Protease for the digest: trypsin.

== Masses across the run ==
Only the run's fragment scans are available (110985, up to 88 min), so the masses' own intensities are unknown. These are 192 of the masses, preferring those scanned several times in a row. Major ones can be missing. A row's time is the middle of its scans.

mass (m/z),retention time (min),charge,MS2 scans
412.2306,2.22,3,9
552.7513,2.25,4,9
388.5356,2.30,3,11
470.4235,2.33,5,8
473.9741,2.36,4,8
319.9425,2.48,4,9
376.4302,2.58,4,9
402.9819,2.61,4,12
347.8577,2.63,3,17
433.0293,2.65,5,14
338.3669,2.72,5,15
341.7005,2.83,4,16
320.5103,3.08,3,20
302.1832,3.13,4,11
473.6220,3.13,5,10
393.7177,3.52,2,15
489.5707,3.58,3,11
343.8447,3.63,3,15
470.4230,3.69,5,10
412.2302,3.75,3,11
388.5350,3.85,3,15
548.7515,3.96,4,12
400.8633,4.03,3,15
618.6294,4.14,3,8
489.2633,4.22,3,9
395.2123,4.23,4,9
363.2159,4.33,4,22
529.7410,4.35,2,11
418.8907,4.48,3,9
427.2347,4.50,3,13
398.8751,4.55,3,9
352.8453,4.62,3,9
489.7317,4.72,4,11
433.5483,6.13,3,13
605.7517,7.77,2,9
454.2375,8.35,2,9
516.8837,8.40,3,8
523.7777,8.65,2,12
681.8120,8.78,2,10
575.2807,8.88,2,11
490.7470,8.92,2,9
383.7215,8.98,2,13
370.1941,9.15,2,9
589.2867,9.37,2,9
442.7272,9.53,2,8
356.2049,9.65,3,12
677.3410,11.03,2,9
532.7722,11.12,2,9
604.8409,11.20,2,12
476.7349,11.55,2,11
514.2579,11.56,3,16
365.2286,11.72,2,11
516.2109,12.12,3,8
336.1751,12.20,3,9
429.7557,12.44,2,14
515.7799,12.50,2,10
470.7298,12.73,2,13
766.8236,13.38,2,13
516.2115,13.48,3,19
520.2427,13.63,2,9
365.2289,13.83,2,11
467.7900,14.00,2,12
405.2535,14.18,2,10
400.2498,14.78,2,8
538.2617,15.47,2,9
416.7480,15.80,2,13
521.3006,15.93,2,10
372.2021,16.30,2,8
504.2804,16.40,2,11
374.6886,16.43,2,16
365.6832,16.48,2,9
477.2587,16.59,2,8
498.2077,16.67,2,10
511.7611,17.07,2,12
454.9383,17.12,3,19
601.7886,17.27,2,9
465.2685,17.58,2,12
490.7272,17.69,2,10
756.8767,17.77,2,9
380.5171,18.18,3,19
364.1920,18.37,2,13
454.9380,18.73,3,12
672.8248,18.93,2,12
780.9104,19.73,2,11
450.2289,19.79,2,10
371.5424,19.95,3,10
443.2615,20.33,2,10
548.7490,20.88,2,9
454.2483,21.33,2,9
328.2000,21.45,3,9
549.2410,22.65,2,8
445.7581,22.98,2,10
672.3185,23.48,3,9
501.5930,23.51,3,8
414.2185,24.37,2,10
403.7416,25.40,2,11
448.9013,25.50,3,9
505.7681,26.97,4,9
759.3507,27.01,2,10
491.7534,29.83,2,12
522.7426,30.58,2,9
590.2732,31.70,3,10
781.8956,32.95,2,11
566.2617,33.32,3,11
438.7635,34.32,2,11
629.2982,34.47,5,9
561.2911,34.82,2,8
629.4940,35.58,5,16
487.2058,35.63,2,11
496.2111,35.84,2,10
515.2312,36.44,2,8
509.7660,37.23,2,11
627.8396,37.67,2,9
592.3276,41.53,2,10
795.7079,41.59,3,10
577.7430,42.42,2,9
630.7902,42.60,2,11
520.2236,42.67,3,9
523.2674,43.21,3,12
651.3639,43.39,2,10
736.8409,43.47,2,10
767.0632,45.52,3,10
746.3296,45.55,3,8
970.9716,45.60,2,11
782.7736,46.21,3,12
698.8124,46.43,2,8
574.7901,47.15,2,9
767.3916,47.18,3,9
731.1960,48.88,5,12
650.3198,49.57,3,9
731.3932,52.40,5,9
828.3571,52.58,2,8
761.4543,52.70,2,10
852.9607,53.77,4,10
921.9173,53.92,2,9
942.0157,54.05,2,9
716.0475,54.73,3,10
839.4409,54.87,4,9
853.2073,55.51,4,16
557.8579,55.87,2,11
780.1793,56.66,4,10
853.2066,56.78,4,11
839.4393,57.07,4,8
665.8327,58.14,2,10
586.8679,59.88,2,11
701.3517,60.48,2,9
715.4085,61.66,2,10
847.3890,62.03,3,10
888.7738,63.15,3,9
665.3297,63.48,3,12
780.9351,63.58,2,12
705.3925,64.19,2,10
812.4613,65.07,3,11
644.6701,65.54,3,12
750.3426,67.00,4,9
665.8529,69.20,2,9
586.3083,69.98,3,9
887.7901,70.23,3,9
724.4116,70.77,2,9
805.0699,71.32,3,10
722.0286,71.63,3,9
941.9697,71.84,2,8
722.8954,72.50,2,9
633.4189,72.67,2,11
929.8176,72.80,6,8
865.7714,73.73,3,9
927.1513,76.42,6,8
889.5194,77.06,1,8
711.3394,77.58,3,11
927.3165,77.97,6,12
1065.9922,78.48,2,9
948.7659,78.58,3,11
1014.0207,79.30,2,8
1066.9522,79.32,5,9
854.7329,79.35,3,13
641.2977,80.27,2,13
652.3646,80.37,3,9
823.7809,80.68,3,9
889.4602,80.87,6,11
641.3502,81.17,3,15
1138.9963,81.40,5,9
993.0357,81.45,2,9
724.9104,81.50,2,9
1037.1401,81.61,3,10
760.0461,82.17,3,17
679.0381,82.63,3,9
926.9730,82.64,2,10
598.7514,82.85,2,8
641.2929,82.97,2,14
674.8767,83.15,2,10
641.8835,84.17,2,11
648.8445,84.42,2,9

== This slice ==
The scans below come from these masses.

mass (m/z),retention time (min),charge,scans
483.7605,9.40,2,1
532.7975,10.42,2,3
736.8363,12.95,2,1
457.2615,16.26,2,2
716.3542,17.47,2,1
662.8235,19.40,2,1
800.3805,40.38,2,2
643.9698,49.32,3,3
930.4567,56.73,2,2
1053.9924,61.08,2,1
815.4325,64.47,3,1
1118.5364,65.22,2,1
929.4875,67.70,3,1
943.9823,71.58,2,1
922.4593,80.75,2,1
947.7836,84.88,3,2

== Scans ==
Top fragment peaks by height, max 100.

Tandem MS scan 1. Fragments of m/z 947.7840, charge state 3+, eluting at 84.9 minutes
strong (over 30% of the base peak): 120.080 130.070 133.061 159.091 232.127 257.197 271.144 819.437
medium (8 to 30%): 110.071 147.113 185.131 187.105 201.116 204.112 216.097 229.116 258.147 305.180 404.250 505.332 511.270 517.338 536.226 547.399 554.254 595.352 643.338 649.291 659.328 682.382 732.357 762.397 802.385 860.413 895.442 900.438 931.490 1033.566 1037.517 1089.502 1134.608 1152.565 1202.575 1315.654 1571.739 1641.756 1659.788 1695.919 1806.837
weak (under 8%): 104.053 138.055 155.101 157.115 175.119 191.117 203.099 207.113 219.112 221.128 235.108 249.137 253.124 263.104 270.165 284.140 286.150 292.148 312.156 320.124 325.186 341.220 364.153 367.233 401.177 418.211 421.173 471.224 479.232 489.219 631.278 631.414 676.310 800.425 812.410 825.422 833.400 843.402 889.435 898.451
Matched peaks:
ion	m/z
immonium M	104.05
immonium F	120.08
y1	133.06
immonium W	159.09
y2	232.13
int PVQ	325.19
int ESF	364.15
y3-NH3	401.18
y3	418.21
b4	536.23
int PVQND	554.25
b6	732.36
b7-NH3	843.40
b7	860.41
b9	1089.50
b10	1202.58
b11	1315.65
b14-H2O	1641.76
b14	1659.79
b15	1806.84
Plausible peptides:
1. YKDEPVQNDILQESFINTMSAWVN 0.90

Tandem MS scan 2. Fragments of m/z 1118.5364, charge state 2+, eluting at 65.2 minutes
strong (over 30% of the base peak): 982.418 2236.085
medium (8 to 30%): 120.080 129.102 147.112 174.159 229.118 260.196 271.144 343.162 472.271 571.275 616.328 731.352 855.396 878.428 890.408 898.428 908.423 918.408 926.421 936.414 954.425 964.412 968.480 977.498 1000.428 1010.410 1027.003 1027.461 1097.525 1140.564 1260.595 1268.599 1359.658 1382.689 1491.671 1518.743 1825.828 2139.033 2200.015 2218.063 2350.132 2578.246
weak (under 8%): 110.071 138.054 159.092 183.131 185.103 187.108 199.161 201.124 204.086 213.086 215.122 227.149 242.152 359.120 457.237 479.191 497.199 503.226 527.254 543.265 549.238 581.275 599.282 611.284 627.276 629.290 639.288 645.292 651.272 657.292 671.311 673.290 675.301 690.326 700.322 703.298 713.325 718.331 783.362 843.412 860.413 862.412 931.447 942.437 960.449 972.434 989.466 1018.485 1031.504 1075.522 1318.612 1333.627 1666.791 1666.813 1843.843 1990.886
Matched peaks:
ion	m/z
immonium H	110.07
immonium F	120.08
y1-H2O	129.10
y1	147.11
y2	260.20
y4	472.27
b6	571.28
y6	616.33
b7-H2O	700.32
b7	718.33
b8	855.40
y8-NH3	860.41
b17²⁺	931.45
b9	968.48
y17-NH3²⁺	989.47
b10	1097.53
b11	1260.60
y11	1268.60
b12	1359.66
y13	1518.74
b17-H2O	1843.84
y19	2139.03
precursor	2236.09
Plausible peptides:
1. PSGSLEFHLEYVFNGSPDIK 0.90

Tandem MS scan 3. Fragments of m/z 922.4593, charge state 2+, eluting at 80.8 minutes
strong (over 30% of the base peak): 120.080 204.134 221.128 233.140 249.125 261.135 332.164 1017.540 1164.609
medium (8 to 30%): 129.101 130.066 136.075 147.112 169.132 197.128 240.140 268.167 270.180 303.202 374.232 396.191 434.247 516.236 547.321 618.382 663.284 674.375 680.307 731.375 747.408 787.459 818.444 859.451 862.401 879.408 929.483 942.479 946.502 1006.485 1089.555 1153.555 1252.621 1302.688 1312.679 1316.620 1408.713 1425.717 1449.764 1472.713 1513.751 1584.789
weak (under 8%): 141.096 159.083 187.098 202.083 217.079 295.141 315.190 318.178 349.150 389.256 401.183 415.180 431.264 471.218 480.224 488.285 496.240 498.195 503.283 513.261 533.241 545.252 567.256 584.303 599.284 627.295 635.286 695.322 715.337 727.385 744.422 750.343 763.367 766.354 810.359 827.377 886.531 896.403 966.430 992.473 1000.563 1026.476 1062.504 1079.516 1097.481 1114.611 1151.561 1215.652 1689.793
Matched peaks:
ion	m/z
immonium F	120.08
y1-H2O	129.10
y1	147.11
b2-CH4SO	197.13
y2	204.13
b3-CH4SO	268.17
y3	303.20
b3	332.16
int SNF	349.15
b4-H2O	401.18
y4	434.25
int NFFA	480.22
b5	533.24
b6-NH3	663.28
b6	680.31
y7	747.41
y8	818.44
b7	827.38
y9-NH3	929.48
y9	946.50
y10	1017.54
b9	1026.48
y11	1164.61
y13	1425.72
Plausible peptides:
1. M[Oxidation]LASNFFAQAEALMVGK 0.99

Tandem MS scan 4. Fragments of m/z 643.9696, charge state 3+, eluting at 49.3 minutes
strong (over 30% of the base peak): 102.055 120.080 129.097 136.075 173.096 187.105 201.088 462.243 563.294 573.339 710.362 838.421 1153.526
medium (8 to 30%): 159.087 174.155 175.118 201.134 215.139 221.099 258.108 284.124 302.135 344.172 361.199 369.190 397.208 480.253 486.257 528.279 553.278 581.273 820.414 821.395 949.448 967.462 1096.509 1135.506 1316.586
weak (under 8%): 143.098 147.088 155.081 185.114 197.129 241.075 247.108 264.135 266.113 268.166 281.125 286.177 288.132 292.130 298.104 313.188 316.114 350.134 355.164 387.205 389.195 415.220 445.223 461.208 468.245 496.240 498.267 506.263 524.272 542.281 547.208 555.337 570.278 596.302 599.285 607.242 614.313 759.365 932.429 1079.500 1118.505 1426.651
Matched peaks:
ion	m/z
immonium E	102.06
immonium F	120.08
immonium Y	136.08
y1	175.12
int TL-H2O	197.13
b2	201.09
int TL	215.14
int EQ	258.11
int QY-CO	264.14
int TLA-H2O	268.17
b3-H2O	284.12
int TLA	286.18
int TW	288.13
int QY	292.13
int GEE-H2O	298.10
b3	302.14
int LAQ	313.19
int GEE	316.11
y2-NH3	344.17
int YGE	350.13
y2	361.20
b4-H2O	397.21
b4	415.22
y3-NH3	445.22
y3	462.24
b5-H2O	468.25
b5	486.26
y4	563.29
b6-H2O	596.30
b6	614.31
y5	710.36
b7-H2O	759.37
y6-H2O	820.41
y6-NH3	821.40
y6	838.42
y7-H2O	949.45
y7	967.46
y8	1096.51
y9-H2O	1135.51
y9	1153.53
y10	1316.59
y11-H2O	1426.65
Plausible peptides:
1. AETLAQYGEEQFTTWR 0.99

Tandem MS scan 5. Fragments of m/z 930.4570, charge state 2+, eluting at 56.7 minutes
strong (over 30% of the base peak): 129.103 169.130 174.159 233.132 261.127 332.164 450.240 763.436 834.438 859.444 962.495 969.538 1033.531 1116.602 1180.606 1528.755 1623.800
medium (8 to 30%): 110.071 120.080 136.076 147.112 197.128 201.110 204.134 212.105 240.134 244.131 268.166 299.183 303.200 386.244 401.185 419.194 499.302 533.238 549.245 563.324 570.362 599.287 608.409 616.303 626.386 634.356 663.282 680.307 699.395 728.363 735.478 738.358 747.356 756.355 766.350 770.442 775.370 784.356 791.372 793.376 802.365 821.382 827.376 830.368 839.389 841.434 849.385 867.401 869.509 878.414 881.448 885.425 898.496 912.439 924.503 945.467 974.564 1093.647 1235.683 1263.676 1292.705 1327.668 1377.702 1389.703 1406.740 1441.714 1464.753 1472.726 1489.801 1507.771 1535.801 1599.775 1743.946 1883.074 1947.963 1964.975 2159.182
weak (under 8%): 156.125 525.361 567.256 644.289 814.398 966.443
Against scan 3, the neutral mass is about 16.00 Da heavier. Shared peaks include that scan's b3, b5, b6, b7, y1, y2 and y3. Shifted by that mass: that scan's y4 to 450.24, y8 to 834.44, y9 to 962.50, y10 to 1033.53, y11 to 1180.61.
Matched peaks:
ion	m/z
immonium F	120.08
y1-H2O	129.10
y1	147.11
b2-CH4SO	197.13
y2	204.13
a2	233.13
b2	261.13
b3-CH4SO	268.17
y3	303.20
b3	332.16
b4-H2O	401.19
b4	419.19
y4	450.24
b5	533.24
y5	563.32
y6-CH4SO	570.36
y6	634.36
b6-NH3	663.28
b6	680.31
y14-NH3²⁺	756.36
y8-CH4SO	770.44
b7	827.38
y8	834.44
y9-CH4SO	898.50
y9-NH3	945.47
y9	962.50
y10-CH4SO	969.54
y10	1033.53
y11-CH4SO	1116.60
y11	1180.61
y12-CH4SO	1263.68
y12	1327.67
y13	1441.71
y14-CH4SO	1464.75
y14	1528.76
y15	1599.78
Plausible peptides:
1. M[Oxidation]LASNFFAQAEALM[Oxidation]VGK 0.99

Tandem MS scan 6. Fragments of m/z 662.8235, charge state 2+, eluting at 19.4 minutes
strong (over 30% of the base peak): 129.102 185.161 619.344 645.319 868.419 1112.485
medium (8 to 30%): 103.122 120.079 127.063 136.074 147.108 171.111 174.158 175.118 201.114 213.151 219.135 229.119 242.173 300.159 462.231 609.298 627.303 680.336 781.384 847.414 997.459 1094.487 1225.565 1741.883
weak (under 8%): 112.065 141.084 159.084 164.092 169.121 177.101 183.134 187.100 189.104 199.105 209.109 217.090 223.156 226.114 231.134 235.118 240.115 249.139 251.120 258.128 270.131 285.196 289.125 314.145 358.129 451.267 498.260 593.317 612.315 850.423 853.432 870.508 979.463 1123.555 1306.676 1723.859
Matched peaks:
ion	m/z
immonium F	120.08
y1	175.12
y4	462.23
y5	609.30
b6-H2O	627.30
y6	680.34
y7	781.38
y8	868.42
y9	997.46
y10	1112.49
y11	1225.57
Plausible peptides:
1. VLDESTAFSAER 0.99

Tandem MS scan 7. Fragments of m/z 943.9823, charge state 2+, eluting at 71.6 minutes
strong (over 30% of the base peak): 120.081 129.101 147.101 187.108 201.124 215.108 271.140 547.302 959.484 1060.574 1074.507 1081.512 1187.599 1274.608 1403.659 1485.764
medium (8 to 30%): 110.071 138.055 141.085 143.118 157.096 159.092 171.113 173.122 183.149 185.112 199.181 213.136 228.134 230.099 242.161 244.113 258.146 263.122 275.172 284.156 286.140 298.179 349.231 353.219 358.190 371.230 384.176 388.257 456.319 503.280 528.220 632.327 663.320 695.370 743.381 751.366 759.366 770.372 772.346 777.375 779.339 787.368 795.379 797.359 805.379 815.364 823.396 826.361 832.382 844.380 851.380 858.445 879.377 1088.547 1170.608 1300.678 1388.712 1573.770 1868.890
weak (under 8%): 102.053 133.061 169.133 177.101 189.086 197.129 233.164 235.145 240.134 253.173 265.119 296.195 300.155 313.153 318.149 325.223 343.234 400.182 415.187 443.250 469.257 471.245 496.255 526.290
Matched peaks:
ion	m/z
b2	201.12
y2-NH3	258.15
y2	275.17
b3-H2O	296.20
a4	343.23
b4-H2O	353.22
b4	371.23
y3	388.26
y4	503.28
y5	632.33
y9	1088.55
y11	1274.61
y12	1403.66
y14	1573.77
Plausible peptides:
1. LSIGIEDADDLLEDIKQ 0.99

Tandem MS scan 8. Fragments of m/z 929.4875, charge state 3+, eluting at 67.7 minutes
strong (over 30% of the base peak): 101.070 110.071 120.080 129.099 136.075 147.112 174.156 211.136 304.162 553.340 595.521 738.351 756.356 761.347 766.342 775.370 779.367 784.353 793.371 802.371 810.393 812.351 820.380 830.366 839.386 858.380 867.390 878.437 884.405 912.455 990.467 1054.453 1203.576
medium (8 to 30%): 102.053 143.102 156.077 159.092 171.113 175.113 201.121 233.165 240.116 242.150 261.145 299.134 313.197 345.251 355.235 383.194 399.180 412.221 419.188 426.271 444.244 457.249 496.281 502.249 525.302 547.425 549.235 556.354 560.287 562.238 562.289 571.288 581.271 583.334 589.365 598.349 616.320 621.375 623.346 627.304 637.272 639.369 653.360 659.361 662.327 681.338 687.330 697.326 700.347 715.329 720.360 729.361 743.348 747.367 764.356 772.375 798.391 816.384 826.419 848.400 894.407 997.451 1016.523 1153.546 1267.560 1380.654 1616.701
Matched peaks:
ion	m/z
immonium Q	101.07
immonium F	120.08
y2	304.16
b3	355.24
y3	419.19
b4	426.27
y6	812.35
y9-CH4SO	990.47
y8	997.45
y9	1054.45
y10	1153.55
y11-CH4SO	1203.58
y11	1267.56
y12	1380.65
Plausible peptides:
1. LLQALSQPSNLLQLNVGNAM[Oxidation]FVDER 0.90

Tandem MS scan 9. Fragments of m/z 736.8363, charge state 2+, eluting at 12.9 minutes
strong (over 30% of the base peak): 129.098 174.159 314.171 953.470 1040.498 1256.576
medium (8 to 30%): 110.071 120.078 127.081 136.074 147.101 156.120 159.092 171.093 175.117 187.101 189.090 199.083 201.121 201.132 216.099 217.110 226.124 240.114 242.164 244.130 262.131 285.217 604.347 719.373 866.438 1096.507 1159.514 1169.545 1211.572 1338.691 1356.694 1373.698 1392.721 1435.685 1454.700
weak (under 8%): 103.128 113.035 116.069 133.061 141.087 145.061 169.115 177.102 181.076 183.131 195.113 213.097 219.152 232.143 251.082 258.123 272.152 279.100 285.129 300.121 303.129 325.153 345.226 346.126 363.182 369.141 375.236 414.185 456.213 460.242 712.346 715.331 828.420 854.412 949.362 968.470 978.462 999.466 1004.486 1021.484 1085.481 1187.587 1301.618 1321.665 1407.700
Matched peaks:
ion	m/z
immonium F	120.08
y1	175.12
b2	216.10
b3	303.13
y3	375.24
y5	604.35
y6	719.37
y7	866.44
y8	953.47
y9	1040.50
y10	1169.55
y11	1256.58
Plausible peptides:
1. TNSESSFDTQLSR via the M+1 peak 0.99

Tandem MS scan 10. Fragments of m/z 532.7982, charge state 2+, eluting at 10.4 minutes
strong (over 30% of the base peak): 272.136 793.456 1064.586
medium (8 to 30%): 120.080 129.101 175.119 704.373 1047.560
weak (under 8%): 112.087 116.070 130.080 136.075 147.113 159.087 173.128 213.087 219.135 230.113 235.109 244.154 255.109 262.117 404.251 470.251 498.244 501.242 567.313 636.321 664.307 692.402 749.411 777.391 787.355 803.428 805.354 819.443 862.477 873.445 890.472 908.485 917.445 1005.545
Matched peaks:
ion	m/z
immonium R-NH3	112.09
immonium Y	136.08
y1	175.12
b2-NH3	255.11
b2	272.14
b4	501.24
b5	664.31
y5	692.40
b6	777.39
y6	793.46
a7	862.48
b7-NH3	873.45
b7	890.47
y7	908.49
precursor	1064.59
Plausible peptides:
1. RDTQYLLR 0.99

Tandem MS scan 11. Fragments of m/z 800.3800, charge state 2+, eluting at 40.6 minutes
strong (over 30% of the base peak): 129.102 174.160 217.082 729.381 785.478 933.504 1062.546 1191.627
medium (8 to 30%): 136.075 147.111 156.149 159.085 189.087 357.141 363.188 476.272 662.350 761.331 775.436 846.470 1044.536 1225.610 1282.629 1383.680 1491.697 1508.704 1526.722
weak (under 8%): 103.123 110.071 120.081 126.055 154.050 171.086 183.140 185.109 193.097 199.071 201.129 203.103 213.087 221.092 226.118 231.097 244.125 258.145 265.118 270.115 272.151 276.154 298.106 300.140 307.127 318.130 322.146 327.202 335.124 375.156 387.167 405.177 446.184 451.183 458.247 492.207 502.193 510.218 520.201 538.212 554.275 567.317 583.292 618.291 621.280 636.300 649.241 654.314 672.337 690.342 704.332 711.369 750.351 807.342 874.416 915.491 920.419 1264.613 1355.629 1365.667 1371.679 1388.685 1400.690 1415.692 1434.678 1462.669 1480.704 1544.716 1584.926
Matched peaks:
ion	m/z
y1-H2O	129.10
immonium Y	136.08
y1	147.11
a2	189.09
int GY-CO	193.10
b2-H2O	199.07
int ET-CO	203.10
int ET-H2O	213.09
b2	217.08
int GY	221.09
int ET	231.10
y2-H2O	258.15
y2	276.15
b3	318.13
b4-H2O	357.14
y3	363.19
int ETGY	451.18
y8-H2O²⁺	458.25
y4	476.27
a5	510.22
b5-H2O	520.20
b5	538.21
b6-H2O	649.24
y5	662.35
y6	775.44
y7	846.47
y8-H2O	915.49
y8	933.50
y9-H2O	1044.54
y9	1062.55
y10	1225.61
y11-H2O	1264.61
y11	1282.63
y12-H2O	1365.67
y12	1383.68
Plausible peptides:
1. SETGYESALWLSEK 0.99

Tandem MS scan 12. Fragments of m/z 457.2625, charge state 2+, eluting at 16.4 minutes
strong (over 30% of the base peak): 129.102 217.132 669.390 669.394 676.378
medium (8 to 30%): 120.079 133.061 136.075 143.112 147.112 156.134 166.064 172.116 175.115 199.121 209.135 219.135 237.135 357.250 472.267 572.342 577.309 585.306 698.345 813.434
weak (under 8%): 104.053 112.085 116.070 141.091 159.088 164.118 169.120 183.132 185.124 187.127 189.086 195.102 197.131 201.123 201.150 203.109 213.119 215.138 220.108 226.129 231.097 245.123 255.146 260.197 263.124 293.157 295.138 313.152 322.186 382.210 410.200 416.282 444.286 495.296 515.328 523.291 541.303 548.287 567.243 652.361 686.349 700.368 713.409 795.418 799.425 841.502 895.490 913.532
Matched peaks:
ion	m/z
immonium M	104.05
y1-H2O	129.10
y1	147.11
y2	260.20
y3	357.25
y4	444.29
y6	572.34
y7-NH3	652.36
y7	669.39
Plausible peptides:
1. MIPGASPLK 0.99

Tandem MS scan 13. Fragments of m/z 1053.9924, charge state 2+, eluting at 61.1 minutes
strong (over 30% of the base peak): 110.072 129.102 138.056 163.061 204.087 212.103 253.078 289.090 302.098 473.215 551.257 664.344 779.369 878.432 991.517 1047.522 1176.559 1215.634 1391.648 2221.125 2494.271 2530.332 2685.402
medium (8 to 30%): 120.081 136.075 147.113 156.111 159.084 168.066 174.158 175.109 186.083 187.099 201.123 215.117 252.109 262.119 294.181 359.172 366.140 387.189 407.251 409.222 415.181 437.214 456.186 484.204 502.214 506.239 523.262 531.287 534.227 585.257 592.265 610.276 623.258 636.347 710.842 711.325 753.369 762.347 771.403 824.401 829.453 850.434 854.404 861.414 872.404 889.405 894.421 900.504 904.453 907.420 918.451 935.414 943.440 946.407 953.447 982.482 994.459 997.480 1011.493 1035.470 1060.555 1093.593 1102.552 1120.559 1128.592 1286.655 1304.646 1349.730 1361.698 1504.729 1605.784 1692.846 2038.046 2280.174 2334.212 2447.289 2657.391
Matched peaks:
ion	m/z
immonium F	120.08
y1-H2O	129.10
immonium Y	136.08
y1	147.11
y2	294.18
b3	302.10
a4	387.19
b4	415.18
b5-H2O	484.20
b5	502.21
b6-H2O	585.26
y6	771.40
y8	1047.52
y9	1176.56
y11	1391.65
y12	1504.73
y13	1605.78
Plausible peptides:
1. ADDISTLSQEEFNSYLFK 0.99

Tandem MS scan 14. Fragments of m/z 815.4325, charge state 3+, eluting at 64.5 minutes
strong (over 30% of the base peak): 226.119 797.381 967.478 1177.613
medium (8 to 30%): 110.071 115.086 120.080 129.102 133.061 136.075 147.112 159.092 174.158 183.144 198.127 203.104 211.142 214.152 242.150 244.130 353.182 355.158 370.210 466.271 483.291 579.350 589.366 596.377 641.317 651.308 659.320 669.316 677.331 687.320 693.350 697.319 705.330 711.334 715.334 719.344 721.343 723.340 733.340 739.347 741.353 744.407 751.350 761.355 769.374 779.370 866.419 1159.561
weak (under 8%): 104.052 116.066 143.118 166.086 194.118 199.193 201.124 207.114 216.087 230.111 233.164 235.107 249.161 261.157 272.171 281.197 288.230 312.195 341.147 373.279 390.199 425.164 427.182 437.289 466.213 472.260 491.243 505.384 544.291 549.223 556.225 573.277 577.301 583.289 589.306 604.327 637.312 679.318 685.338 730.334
Matched peaks:
ion	m/z
immonium F	120.08
y1-H2O	129.10
y1	147.11
a2	214.15
b2	242.15
b3-NH3	353.18
int EPQ	355.16
b3	370.21
y3	390.20
b4-NH3	466.27
b4	483.29
y4	491.24
b5-NH3	579.35
y10²⁺	589.31
b5	596.38
y5	604.33
y12-NH3²⁺	693.35
y6	719.34
y7	866.42
y8	967.48
y10	1177.61
Plausible peptides:
1. QIQLIVDTEPQPITFDLTNEK via the M+2 peak 0.98

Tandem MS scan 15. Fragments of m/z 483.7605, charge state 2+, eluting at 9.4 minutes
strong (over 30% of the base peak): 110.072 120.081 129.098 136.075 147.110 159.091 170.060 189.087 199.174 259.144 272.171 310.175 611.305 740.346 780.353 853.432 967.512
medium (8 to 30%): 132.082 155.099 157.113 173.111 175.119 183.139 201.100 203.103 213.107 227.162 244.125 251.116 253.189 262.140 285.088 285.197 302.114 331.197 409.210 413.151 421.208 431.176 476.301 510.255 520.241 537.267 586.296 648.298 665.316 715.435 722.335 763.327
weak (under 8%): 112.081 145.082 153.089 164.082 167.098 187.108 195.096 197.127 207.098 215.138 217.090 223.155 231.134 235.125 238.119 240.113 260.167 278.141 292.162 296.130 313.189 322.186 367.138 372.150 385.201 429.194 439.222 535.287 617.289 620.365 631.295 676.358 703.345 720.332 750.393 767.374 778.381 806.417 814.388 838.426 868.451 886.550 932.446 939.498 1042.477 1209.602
Matched peaks:
ion	m/z
immonium Y	136.08
y1	147.11
y2	310.18
y3-H2O	421.21
int ETAE	431.18
y3	439.22
y4	510.26
y5	611.31
y6-H2O	722.34
y6	740.35
y7	853.43
Plausible peptides:
1. LLETAEYK 0.99

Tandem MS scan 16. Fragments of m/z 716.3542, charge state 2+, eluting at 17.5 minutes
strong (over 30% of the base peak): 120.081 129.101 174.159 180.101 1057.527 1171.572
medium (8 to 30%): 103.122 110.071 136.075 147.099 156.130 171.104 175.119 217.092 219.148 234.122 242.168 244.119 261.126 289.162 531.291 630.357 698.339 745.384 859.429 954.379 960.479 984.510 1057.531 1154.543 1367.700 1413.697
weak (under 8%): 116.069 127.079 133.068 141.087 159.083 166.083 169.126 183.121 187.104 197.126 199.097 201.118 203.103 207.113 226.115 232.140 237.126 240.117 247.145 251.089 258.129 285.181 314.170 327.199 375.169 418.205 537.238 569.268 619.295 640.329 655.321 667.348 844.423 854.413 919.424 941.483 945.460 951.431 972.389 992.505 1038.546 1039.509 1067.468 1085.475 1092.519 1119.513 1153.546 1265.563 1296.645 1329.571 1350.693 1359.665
Matched peaks:
ion	m/z
y1	175.12
b2-CH4SO	197.13
b2	261.13
y2	289.16
b3	375.17
y3	418.21
y4	531.29
y5	630.36
int PTNDVL	640.33
y6	745.38
y7	859.43
y8	960.48
y9-H2O	1039.51
y9	1057.53
y10-NH3	1154.54
y10	1171.57
Plausible peptides:
1. IM[Oxidation]NPTNDVLENR 0.90

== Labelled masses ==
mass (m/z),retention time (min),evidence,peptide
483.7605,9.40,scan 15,LLETAEYK
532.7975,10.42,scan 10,RDTQYLLR
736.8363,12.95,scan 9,TNSESSFDTQLSR via the M+1 peak
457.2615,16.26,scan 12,MIPGASPLK
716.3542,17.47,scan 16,IM[Oxidation]NPTNDVLENR
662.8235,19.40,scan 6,VLDESTAFSAER
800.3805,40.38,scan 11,SETGYESALWLSEK
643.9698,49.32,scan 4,AETLAQYGEEQFTTWR
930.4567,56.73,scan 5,M[Oxidation]LASNFFAQAEALM[Oxidation]VGK
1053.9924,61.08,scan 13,ADDISTLSQEEFNSYLFK
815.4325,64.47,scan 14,QIQLIVDTEPQPITFDLTNEK via the M+2 peak
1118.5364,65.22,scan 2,PSGSLEFHLEYVFNGSPDIK
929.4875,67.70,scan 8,LLQALSQPSNLLQLNVGNAM[Oxidation]FVDER
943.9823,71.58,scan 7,LSIGIEDADDLLEDIKQ
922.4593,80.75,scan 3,M[Oxidation]LASNFFAQAEALMVGK
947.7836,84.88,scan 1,YKDEPVQNDILQESFINTMSAWVN